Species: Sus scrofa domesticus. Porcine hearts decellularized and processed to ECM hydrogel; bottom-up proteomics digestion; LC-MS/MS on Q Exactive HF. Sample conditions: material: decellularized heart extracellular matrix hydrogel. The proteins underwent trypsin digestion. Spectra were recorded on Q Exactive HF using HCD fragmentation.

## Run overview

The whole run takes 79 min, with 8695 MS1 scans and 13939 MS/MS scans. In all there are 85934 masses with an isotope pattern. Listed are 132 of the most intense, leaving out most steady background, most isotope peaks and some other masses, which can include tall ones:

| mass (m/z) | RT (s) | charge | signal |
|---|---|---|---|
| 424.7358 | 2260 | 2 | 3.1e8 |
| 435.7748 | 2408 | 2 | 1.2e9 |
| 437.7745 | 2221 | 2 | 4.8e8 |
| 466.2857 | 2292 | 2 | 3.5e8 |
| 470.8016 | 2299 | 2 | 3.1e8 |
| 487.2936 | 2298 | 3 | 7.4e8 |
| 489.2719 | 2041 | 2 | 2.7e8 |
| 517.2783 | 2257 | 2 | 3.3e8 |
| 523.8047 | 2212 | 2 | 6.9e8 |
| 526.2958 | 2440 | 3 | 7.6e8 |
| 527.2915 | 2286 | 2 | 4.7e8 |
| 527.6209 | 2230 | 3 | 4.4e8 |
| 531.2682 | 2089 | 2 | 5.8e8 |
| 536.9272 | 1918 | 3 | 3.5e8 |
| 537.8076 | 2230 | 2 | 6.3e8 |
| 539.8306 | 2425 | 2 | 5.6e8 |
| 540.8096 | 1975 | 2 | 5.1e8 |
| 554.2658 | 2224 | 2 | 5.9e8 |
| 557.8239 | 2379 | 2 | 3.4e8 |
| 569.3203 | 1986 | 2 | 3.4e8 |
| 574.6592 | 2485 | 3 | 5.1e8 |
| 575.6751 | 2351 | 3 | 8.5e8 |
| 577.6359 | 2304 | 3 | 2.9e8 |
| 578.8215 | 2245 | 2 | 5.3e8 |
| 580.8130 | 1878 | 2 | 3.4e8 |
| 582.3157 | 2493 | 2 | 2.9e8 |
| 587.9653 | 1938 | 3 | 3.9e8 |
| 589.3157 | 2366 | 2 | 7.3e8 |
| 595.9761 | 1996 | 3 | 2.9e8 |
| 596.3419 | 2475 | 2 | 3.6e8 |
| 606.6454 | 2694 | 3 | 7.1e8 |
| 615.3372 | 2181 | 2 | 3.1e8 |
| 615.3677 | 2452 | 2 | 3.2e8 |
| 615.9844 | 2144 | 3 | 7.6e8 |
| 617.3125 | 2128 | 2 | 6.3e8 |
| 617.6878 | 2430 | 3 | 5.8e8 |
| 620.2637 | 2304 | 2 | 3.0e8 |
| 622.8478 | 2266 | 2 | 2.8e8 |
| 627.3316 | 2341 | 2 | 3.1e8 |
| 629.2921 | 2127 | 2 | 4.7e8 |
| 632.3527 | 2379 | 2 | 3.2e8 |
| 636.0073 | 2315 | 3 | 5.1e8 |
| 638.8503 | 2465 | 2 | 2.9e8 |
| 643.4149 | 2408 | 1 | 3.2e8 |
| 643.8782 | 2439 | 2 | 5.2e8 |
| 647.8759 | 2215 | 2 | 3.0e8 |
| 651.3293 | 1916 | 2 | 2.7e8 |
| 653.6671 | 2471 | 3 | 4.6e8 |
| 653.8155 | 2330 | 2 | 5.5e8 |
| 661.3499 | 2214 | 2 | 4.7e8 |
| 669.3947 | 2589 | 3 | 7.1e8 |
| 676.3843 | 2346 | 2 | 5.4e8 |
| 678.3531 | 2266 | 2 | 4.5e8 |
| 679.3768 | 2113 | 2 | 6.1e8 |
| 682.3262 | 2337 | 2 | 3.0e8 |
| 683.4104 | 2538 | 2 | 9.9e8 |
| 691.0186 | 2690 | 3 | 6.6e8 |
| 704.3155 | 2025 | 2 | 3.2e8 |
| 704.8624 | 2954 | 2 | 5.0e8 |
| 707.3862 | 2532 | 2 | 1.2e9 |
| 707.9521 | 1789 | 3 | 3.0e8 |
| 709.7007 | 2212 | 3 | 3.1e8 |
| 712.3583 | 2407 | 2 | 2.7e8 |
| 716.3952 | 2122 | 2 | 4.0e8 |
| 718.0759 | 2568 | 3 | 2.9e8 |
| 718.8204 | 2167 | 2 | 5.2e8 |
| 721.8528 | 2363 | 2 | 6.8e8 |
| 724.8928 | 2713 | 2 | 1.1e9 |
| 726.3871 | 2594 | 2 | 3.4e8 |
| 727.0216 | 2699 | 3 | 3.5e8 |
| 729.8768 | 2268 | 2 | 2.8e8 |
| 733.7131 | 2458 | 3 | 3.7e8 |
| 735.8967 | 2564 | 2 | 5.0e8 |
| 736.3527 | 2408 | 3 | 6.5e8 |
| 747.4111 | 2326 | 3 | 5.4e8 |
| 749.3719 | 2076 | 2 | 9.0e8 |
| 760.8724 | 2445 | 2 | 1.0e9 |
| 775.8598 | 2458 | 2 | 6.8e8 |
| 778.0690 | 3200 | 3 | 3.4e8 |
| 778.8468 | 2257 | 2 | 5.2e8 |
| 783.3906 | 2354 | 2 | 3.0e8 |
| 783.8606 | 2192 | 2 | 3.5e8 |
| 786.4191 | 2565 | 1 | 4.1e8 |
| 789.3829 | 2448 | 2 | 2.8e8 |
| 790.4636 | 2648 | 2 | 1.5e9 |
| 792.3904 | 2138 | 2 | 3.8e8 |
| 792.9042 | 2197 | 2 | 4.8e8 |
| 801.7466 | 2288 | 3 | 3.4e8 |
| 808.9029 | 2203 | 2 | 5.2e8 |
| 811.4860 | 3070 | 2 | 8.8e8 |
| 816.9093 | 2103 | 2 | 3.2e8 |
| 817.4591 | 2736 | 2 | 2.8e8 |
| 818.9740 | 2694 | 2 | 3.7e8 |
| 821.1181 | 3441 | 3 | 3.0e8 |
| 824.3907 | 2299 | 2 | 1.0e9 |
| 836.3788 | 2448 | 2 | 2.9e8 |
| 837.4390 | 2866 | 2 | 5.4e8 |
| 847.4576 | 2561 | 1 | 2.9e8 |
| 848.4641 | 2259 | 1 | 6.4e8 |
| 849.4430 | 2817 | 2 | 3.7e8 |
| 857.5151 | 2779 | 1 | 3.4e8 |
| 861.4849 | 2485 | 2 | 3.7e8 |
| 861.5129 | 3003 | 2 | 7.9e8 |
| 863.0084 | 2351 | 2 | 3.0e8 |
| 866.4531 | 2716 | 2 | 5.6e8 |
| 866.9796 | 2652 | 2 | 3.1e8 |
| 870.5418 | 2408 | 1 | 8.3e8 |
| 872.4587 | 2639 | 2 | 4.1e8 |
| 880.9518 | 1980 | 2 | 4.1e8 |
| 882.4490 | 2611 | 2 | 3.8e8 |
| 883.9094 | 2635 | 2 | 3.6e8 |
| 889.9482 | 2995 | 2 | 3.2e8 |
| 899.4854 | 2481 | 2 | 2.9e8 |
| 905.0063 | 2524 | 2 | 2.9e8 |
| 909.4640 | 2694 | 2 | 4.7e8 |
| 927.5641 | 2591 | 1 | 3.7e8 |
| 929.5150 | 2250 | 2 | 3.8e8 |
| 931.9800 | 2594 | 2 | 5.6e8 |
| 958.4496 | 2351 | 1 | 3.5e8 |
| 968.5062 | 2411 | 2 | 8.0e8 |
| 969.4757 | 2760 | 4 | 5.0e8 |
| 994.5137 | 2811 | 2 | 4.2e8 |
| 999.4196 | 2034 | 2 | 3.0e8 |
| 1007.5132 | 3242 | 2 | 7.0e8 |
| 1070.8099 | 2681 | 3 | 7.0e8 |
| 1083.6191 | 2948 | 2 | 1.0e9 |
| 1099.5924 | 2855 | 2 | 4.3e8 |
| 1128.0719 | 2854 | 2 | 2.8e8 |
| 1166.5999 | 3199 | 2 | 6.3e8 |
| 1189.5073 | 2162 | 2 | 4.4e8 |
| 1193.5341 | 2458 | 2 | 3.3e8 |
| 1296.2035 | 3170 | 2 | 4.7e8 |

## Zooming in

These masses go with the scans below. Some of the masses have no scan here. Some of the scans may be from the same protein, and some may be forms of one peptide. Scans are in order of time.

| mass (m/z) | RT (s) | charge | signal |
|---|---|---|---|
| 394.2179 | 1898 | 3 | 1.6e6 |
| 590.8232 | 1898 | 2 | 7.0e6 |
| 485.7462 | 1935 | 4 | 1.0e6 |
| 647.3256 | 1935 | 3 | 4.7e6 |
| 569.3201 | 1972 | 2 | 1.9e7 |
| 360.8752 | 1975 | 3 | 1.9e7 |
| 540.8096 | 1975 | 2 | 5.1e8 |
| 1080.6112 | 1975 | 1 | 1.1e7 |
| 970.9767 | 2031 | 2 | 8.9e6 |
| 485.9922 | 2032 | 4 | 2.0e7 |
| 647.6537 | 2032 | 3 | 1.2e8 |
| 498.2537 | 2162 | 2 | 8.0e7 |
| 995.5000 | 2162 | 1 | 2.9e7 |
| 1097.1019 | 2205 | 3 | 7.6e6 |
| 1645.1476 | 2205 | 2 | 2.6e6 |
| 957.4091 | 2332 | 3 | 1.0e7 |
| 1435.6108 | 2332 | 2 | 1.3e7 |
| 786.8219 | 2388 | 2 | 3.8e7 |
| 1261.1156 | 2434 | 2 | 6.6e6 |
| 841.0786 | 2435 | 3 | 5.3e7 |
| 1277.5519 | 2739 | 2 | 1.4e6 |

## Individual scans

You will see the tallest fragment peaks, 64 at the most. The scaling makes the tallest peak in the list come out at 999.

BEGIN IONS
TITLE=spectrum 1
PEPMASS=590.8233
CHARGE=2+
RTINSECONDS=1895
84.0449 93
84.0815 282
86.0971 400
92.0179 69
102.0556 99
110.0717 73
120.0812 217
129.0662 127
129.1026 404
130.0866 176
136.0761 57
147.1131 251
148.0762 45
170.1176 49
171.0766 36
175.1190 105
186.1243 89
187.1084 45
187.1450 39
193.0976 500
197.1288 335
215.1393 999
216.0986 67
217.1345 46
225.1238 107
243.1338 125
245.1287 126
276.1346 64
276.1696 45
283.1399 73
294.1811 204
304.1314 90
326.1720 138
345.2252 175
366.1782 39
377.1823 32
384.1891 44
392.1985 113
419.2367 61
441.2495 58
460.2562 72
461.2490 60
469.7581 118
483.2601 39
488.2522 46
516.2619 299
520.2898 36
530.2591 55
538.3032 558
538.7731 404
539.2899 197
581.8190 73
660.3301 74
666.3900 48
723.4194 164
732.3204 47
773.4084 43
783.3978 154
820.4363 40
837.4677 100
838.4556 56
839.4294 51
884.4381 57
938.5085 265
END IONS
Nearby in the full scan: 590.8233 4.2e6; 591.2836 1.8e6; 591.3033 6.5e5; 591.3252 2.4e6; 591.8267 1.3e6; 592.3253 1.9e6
Identified fragments:
E-H2O immonium	84.0449
K-NH3 immonium	84.0815
L/I immonium	86.0971
a1	102.0556
F immonium	120.0812
y1-H2O	129.1026
y1-NH3	130.0866
y1	147.1131
int(GK)	186.1243
a2	215.1393
int(TN)	216.0986
int(PF-CO)	217.1345
b2-H2O	225.1238
b2	243.1338
int(PF)	245.1287
y2-H2O	276.1696
y2	294.1811
b3-H2O	326.1720
int(PFF)	392.1985
y7++	419.2367
y3	441.2495
y8-NH3++	461.2490
y8++	469.7581
y4-H2O	520.2898
y4	538.3032
prec-H2O++	581.8190
y6	723.4194
y7-NH3	820.4363
y7	837.4677
y8	938.5085
Interpretation: EITNGKPFFK [0.99]

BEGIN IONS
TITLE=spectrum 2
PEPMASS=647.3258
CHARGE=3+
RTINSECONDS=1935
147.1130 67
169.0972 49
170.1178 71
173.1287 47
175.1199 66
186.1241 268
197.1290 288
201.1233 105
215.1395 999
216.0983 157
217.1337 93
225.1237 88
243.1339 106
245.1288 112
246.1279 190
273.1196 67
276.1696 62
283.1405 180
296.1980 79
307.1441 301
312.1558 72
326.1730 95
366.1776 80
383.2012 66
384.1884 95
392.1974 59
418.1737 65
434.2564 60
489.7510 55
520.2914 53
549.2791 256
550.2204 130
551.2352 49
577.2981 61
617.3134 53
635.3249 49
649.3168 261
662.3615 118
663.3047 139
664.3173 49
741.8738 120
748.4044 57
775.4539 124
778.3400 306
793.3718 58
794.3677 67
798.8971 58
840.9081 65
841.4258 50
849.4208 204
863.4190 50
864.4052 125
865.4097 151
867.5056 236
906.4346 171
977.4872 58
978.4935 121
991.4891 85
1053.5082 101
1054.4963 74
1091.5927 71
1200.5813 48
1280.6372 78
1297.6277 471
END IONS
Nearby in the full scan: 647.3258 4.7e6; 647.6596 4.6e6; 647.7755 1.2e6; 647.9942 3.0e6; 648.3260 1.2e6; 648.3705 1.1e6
Compared with scan 1, the neutral mass is about 759.32 Da heavier. The peaks in common include that scan's b2 and y1. Moved by the same mass, divided by the ion's charge: scan 1's y2 to 1053.5082 (y8 here), y3 to 1200.5813 (y9 here), y4 to 1297.6277 (y10 here), y7++ to 798.8971 (y13++ here), y8++ to 849.4208 (y14++ here).
Identified fragments:
y1	147.1130
int(GK)	186.1241
a2	215.1395
int(TN)	216.0983
int(PF-CO)	217.1337
b2-H2O	225.1237
b2	243.1339
int(PF)	245.1288
int(TNG)	273.1196
int(FK)	276.1696
y2	307.1441
b3-H2O	326.1730
int(PFF)	392.1974
y3-H2O	418.1737
int(KPFF)	520.2914
y10++	649.3168
y12++	741.8738
int(PFFKDI)	748.4044
y6	778.3400
y13++	798.8971
y14-NH3++	840.9081
y14++	849.4208
y7	906.4346
y8	1053.5082
y9	1200.5813
y10	1297.6277
Interpretation: EITNGKPFFKDINEC[Carbamidomethyl]K [0.99]

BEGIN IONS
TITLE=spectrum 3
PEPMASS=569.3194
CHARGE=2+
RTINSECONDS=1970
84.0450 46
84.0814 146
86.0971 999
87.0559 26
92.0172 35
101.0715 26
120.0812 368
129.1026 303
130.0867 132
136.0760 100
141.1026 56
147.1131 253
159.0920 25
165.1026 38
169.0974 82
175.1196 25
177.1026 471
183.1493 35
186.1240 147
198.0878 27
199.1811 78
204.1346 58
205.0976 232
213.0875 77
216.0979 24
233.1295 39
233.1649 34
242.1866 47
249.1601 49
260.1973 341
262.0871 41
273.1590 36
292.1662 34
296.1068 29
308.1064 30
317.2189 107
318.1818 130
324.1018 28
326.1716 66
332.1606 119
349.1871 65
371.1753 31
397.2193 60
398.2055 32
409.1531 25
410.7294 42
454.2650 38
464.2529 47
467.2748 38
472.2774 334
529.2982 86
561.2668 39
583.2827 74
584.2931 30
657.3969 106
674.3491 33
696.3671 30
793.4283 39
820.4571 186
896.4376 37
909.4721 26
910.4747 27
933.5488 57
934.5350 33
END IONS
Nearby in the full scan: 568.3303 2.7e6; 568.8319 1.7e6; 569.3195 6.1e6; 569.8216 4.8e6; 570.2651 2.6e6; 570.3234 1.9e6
Identified fragments:
K-NH3 immonium	84.0814
L/I immonium	86.0971
F immonium	120.0812
y1-H2O	129.1026
y1-NH3	130.0867
Y immonium	136.0760
y1	147.1131
a2	177.1026
b2	205.0976
int(PD)	213.0875
y2-H2O	242.1866
y2	260.1973
b3	318.1818
int(PDL)	326.1716
int(YK[Carbamidomethyl])	349.1871
int(K[Carbamidomethyl]PD)	398.2055
y6++	410.7294
y4-H2O	454.2650
y7++	467.2748
y4	472.2774
int(YK[Carbamidomethyl]PD)	561.2668
y5	657.3969
y6	820.4571
y7	933.5488
Interpretation: GFIYK[Carbamidomethyl]PDLK [0.75]

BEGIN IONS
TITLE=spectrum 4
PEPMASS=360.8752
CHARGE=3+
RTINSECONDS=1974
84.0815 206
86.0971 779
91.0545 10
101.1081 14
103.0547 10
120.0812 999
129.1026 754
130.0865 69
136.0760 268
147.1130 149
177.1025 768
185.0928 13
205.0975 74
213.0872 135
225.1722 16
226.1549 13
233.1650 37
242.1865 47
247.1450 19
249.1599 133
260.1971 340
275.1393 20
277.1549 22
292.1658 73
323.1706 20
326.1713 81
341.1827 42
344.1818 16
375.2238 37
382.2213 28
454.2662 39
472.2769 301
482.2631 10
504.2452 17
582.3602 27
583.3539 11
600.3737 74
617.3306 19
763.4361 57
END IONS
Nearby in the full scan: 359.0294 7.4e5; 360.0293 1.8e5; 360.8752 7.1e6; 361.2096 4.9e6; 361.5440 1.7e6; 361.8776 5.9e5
Identified fragments:
K-NH3 immonium	84.0815
L/I immonium	86.0971
K immonium	101.1081
F immonium	120.0812
y1-H2O	129.1026
y1-NH3	130.0865
Y immonium	136.0760
y1	147.1130
a2	177.1025
int(PD-CO)	185.0928
b2	205.0975
int(PD)	213.0872
int(KP)	226.1549
y2-H2O	242.1865
int(IY-CO)	249.1599
y2	260.1971
int(IY)	277.1549
int(YK)	292.1658
int(PDL)	326.1713
int(KPD)	341.1827
y3	375.2238
y6++	382.2213
y4-H2O	454.2662
y4	472.2769
int(YKPD)	504.2452
y5-H2O	582.3602
y5	600.3737
y6	763.4361
Interpretation: GFIYKPDLK [0.99]

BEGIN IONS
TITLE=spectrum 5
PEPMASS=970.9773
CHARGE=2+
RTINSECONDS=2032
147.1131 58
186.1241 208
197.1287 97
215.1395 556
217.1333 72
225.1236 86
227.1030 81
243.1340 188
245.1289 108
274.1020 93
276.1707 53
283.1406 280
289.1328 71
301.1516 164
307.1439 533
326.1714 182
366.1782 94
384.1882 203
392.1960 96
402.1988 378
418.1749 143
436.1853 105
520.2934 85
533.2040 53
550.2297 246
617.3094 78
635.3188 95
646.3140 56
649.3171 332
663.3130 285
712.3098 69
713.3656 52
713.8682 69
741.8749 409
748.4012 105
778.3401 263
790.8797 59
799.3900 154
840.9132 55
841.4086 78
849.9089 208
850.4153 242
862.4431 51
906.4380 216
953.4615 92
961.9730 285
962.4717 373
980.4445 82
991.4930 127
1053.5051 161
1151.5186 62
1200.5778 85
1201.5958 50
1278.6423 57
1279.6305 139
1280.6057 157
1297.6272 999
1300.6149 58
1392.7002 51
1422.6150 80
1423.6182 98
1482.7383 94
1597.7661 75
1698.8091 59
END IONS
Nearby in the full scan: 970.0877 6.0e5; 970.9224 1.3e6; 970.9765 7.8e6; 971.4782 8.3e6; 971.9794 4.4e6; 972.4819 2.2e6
Relative to scan 2, the neutral mass is about 0.98 Da heavier. Recurring here: scan 2's y2, y6, y7, y8, y9, y10, y10++ and y12++. Shifted by that mass, divided by the ion's charge: that scan's y13++ to 799.3900, y14++ to 849.9089.
Identified fragments:
y1	147.1131
int(GK)	186.1241
a2	215.1395
int(PF-CO)	217.1333
b2-H2O	225.1236
b2	243.1340
int(PF)	245.1289
int(TN[Deamidated]G)	274.1020
int(FK)	276.1707
y2-H2O	289.1328
int(N[Deamidated]GK)	301.1516
y2	307.1439
b3-H2O	326.1714
int(PFF)	392.1960
int(TN[Deamidated]GK)	402.1988
y3-H2O	418.1749
y3	436.1853
int(KPFF)	520.2934
y4-NH3	533.2040
y4	550.2297
int(PFFKD)	635.3188
y10++	649.3171
y5	663.3130
y11++	713.3656
y11++ iso1	713.8682
y12++	741.8749
int(PFFKDI)	748.4012
y6	778.3401
y13-NH3++	790.8797
y13++	799.3900
y14-H2O++	840.9132
y14-NH3++	841.4086
y14++	849.9089
y14++ iso1	850.4153
y7	906.4380
prec-H2O++	961.9730
prec-NH3++	962.4717
y8	1053.5051
y9	1200.5778
b11	1278.6423
y10-NH3	1280.6057
y10	1297.6272
y12	1482.7383
y13	1597.7661
y14	1698.8091
Interpretation: EITN[Deamidated]GKPFFKDINEC[Carbamidomethyl]K [0.99]

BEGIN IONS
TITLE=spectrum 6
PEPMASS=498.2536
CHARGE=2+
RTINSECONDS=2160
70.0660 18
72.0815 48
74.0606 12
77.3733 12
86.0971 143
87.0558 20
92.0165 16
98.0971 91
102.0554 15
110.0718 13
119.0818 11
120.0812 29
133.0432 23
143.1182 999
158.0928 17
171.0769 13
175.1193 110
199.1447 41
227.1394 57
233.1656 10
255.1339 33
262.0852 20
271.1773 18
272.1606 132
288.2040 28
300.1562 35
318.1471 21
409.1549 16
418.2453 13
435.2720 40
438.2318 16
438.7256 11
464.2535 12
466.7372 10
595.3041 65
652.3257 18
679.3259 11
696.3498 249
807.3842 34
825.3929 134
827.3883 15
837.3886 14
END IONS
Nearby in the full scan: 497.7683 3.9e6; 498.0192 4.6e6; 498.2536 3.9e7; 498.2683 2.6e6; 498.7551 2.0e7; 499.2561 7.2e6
Identified fragments:
T immonium	74.0606
L/I immonium	86.0971
E immonium	102.0554
F immonium	120.0812
C(cam) immonium	133.0432
a1	143.1182
y1-NH3	158.0928
y1	175.1193
int(TC[Carbamidomethyl])	262.0852
y2-NH3	271.1773
a2	272.1606
y2	288.2040
b2	300.1562
int(TC[Carbamidomethyl]F)	409.1549
y3-NH3	418.2453
y3	435.2720
y4	595.3041
y5-NH3	679.3259
y5	696.3498
y6-H2O	807.3842
y6	825.3929
Interpretation: [Carbamidomethyl]-LETC[Carbamidomethyl]FLR [0.90]

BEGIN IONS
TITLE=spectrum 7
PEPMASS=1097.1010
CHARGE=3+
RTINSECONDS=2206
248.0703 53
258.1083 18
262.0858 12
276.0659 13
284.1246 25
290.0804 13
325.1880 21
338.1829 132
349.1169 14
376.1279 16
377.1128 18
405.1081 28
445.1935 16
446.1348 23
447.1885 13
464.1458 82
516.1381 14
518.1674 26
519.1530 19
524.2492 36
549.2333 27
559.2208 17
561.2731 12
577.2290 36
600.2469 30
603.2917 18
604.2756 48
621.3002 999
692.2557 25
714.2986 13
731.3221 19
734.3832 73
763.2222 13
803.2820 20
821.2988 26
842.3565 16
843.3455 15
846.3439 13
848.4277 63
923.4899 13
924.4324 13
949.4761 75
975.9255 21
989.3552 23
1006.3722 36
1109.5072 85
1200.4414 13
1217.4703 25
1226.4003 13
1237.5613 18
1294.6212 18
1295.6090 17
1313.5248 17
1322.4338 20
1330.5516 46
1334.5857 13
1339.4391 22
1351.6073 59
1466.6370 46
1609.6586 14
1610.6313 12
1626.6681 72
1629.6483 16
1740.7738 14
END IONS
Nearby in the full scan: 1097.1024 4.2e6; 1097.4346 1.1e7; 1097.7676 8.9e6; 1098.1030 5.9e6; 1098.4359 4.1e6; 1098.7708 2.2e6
Identified fragments:
b2	248.0703
int(C[Carbamidomethyl]T)	262.0858
int(C[Carbamidomethyl]D)	276.0659
int(PGE)	284.1246
int(EC[Carbamidomethyl])	290.0804
int(PNI)	325.1880
y2	338.1829
b3	349.1169
int(C[Carbamidomethyl]TN)	376.1279
int(C[Carbamidomethyl]TD)	377.1128
int(DEC[Carbamidomethyl])	405.1081
int(TDID)	445.1935
b4-H2O	446.1348
int(PGEY)	447.1885
b4	464.1458
int(C[Carbamidomethyl]EDN)	519.1530
y4	524.2492
a5	549.2333
b5-H2O	559.2208
b5	577.2290
int(PNIC[Carbamidomethyl]D)	600.2469
y5-H2O	603.2917
y5-NH3	604.2756
y5	621.3002
b6	692.2557
y6	734.3832
b7-H2O	803.2820
b7	821.2988
y7	848.4277
y8	949.4761
y17++	975.9255
y9	1109.5072
y10	1237.5613
y12-NH3	1334.5857
b11	1339.4391
y12	1351.6073
y13	1466.6370
y14	1626.6681
Interpretation: SC[Carbamidomethyl]TDIDEC[Carbamidomethyl]EDNPNIC[Carbamidomethyl]DGGQC[Carbamidomethyl]TNIPGEYR [0.99]

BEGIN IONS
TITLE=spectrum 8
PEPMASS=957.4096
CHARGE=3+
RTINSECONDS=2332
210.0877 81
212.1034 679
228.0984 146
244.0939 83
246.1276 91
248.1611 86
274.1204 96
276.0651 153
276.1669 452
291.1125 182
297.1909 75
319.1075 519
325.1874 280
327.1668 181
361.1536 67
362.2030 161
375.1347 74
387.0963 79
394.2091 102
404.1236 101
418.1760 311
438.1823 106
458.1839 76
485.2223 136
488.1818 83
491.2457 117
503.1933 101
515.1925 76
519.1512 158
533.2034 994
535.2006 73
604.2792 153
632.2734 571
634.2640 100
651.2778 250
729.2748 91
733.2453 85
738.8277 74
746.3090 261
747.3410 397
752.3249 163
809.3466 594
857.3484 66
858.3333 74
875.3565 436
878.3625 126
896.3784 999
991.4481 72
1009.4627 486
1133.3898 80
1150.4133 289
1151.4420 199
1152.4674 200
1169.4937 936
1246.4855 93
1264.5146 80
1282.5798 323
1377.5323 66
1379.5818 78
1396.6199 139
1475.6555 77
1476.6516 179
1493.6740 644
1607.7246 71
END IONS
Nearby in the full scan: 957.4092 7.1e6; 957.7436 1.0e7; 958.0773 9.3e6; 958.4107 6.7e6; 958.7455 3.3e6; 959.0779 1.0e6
Identified fragments:
int(NP)	212.1034
int(NE)	244.0939
y4++	246.1276
y2	248.1611
int(IC[Carbamidomethyl])	274.1204
int(C[Carbamidomethyl]D)	276.0651
a2	291.1125
b2	319.1075
int(LNP)	325.1874
int(C[Carbamidomethyl]LS)	361.1536
y3	362.2030
int(C[Carbamidomethyl]VD)	375.1347
int(NEC[Carbamidomethyl])	404.1236
b3	418.1760
y4	491.2457
int(VNEC[Carbamidomethyl])	503.1933
b4-H2O	515.1925
int(NEC[Carbamidomethyl]D)	519.1512
b4	533.2034
a5	604.2792
b5	632.2734
y5	651.2778
y13-NH3++	738.8277
b6	746.3090
y13++	747.3410
y6	752.3249
y7	809.3466
b7-H2O	857.3484
b7-NH3	858.3333
b7	875.3565
y8-H2O	878.3625
y8	896.3784
y9-H2O	991.4481
y9	1009.4627
b9-NH3	1133.3898
b9	1150.4133
y10-NH3	1152.4674
y10	1169.4937
y11	1282.5798
b11	1377.5323
y12-NH3	1379.5818
y12	1396.6199
y13-H2O	1475.6555
y13-NH3	1476.6516
y13	1493.6740
y14	1607.7246
Interpretation: [Carbamidomethyl]-TC[Carbamidomethyl]VDVNEC[Carbamidomethyl]DLNPNIC[Carbamidomethyl]LSGTC[Carbamidomethyl]ENTK [0.85]

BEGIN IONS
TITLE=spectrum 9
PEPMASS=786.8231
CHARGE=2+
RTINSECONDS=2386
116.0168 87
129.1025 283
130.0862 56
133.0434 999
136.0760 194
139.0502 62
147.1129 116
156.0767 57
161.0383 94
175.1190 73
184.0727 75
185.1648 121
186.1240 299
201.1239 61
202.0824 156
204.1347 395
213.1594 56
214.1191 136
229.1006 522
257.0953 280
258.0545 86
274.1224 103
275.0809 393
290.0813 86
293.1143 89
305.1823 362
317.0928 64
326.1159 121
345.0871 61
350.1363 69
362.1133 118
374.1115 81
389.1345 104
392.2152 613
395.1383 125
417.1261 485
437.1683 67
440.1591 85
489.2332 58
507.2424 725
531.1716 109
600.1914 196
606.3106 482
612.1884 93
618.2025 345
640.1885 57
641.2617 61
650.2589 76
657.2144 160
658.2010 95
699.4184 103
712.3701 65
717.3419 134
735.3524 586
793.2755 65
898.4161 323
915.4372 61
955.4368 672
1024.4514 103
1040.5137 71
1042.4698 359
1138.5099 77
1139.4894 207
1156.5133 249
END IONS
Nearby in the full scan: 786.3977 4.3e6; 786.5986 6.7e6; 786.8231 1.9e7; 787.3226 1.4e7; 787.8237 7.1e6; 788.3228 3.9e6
Identified fragments: nothing assigned
Interpretation: unknown

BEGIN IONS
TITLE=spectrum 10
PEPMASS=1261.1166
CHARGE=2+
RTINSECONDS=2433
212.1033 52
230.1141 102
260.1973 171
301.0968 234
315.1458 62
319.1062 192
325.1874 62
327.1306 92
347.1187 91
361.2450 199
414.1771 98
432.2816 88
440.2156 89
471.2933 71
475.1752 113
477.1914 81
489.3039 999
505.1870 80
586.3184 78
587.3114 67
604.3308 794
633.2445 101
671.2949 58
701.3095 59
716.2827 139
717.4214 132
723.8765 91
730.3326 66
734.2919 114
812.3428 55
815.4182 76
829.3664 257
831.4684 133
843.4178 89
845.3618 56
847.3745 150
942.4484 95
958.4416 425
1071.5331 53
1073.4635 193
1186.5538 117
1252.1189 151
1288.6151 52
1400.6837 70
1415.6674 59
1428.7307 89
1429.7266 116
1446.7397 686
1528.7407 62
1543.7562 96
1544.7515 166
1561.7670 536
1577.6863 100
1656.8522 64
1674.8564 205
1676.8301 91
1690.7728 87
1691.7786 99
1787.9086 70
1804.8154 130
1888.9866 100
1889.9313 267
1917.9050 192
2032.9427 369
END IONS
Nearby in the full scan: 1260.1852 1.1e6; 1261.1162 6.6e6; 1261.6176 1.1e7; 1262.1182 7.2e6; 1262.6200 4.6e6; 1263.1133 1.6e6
Identified fragments:
int(QT-H2O)	212.1033
int(QT)	230.1141
y2	260.1973
b3-H2O	301.0968
int(WQ)	315.1458
b3	319.1062
int(C[Carbamidomethyl]W)	347.1187
y3	361.2450
y4	432.2816
y5-H2O	471.2933
int(C[Carbamidomethyl]WQ)	475.1752
a4	477.1914
y5	489.3039
b4	505.1870
y6-H2O	586.3184
y6-NH3	587.3114
y6	604.3308
b5	633.2445
b6-H2O	716.2827
y7	717.4214
y13++	723.8765
b6	734.2919
b7-H2O	829.3664
y8	831.4684
b7	847.3745
b8-H2O	942.4484
prec-H2O++	1252.1189
b11	1288.6151
y13-H2O	1428.7307
y13-NH3	1429.7266
y13	1446.7397
y14-H2O	1543.7562
y14-NH3	1544.7515
y14	1561.7670
b13	1577.6863
y15-H2O	1656.8522
y15	1674.8564
b14	1690.7728
b14 iso1	1691.7786
b15	1804.8154
y17	1888.9866
b16	1917.9050
b17	2032.9427
Interpretation: GTC[Carbamidomethyl]WQTIIDGRC[Carbamidomethyl]EININ[Deamidated]GATLK [0.99]

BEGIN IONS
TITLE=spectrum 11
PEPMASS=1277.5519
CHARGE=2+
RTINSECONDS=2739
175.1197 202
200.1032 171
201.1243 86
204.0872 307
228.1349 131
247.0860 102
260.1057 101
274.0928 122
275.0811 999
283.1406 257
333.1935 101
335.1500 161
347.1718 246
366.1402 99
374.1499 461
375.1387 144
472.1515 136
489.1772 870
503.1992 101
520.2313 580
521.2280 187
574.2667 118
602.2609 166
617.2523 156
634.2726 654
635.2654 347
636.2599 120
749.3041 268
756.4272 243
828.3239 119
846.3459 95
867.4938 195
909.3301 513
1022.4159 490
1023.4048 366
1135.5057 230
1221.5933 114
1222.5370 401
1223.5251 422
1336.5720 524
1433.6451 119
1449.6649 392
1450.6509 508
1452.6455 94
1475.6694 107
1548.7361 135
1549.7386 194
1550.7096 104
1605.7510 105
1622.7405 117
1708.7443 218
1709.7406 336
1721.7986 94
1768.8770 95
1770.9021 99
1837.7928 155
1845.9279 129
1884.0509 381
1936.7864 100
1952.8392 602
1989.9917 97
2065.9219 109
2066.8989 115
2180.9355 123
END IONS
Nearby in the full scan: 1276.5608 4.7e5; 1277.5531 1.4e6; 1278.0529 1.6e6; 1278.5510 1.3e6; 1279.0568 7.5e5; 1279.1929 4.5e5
Identified fragments:
y1	175.1197
int(SL)	201.1243
int(LN)	228.1349
a2	247.0860
int(C[Carbamidomethyl]V)	260.1057
b2	275.0811
y2	335.1500
b3	374.1499
b4-NH3	472.1515
b4	489.1772
y4-NH3	503.1992
y4	520.2313
a5	574.2667
b5	602.2609
y5-NH3	617.2523
y5	634.2726
y6	749.3041
b7-H2O	828.3239
b7	846.3459
y7	909.3301
y8	1022.4159
y9	1135.5057
y10	1222.5370
y11	1336.5720
y12	1449.6649
y13	1548.7361
y13 iso1	1549.7386
y14	1708.7443
y14 iso1	1709.7406
y15	1837.7928
y16	1952.8392
y17	2065.9219
y18	2180.9355
Interpretation: NC[Carbamidomethyl]VDIN[Deamidated]EC[Carbamidomethyl]VLNSLLC[Carbamidomethyl]DNGQC[Carbamidomethyl]R [0.98]

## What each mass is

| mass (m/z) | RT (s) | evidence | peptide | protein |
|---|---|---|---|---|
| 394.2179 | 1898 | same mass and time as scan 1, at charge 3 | EITNGKPFFK | FBN1 |
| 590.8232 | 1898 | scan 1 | EITNGKPFFK | FBN1 |
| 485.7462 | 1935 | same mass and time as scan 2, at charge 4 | EITNGKPFFKDINEC[Carbamidomethyl]K | FBN1 |
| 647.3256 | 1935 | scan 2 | EITNGKPFFKDINEC[Carbamidomethyl]K | FBN1 |
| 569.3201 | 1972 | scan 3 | GFIYK[Carbamidomethyl]PDLK (uncertain) | FBN1, if the peptide is right |
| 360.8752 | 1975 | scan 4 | GFIYKPDLK | FBN1 |
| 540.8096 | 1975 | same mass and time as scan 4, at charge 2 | GFIYKPDLK | FBN1 |
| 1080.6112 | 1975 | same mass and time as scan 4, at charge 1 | GFIYKPDLK | FBN1 |
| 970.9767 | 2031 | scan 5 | EITN[Deamidated]GKPFFKDINEC[Carbamidomethyl]K | FBN1 |
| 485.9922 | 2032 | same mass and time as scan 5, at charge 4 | EITN[Deamidated]GKPFFKDINEC[Carbamidomethyl]K | FBN1 |
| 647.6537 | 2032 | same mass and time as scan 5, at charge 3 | EITN[Deamidated]GKPFFKDINEC[Carbamidomethyl]K | FBN1 |
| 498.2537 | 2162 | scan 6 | [Carbamidomethyl]-LETC[Carbamidomethyl]FLR | FBN1 |
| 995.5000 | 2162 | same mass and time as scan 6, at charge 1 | [Carbamidomethyl]-LETC[Carbamidomethyl]FLR | FBN1 |
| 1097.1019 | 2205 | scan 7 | SC[Carbamidomethyl]TDIDEC[Carbamidomethyl]EDNPNIC[Carbamidomethyl]DGGQC[Carbamidomethyl]TNIPGEYR | FBN1 |
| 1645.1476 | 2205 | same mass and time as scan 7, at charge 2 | SC[Carbamidomethyl]TDIDEC[Carbamidomethyl]EDNPNIC[Carbamidomethyl]DGGQC[Carbamidomethyl]TNIPGEYR | FBN1 |
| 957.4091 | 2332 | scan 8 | [Carbamidomethyl]-TC[Carbamidomethyl]VDVNEC[Carbamidomethyl]DLNPNIC[Carbamidomethyl]LSGTC[Carbamidomethyl]ENTK | FBN1 |
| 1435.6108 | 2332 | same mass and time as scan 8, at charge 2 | [Carbamidomethyl]-TC[Carbamidomethyl]VDVNEC[Carbamidomethyl]DLNPNIC[Carbamidomethyl]LSGTC[Carbamidomethyl]ENTK | FBN1 |
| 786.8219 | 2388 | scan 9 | no label | - |
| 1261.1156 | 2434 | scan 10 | GTC[Carbamidomethyl]WQTIIDGRC[Carbamidomethyl]EININ[Deamidated]GATLK | FBN1 |
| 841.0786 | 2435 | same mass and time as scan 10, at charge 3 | GTC[Carbamidomethyl]WQTIIDGRC[Carbamidomethyl]EININ[Deamidated]GATLK | FBN1 |
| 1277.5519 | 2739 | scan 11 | NC[Carbamidomethyl]VDIN[Deamidated]EC[Carbamidomethyl]VLNSLLC[Carbamidomethyl]DNGQC[Carbamidomethyl]R | FBN1 |

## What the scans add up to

- Scans 1, 2, 4, 5, 6, 7, 8, 10 and 11: 8 peptides of Fibrillin-1 (FBN1, Q9TV36). These scans cover residues 762-782, 795-803, 851-872, 955-961, 1018-1033, 1235-1262 and 1277-1300 of its 2871 residues. Scan 3 may belong here too.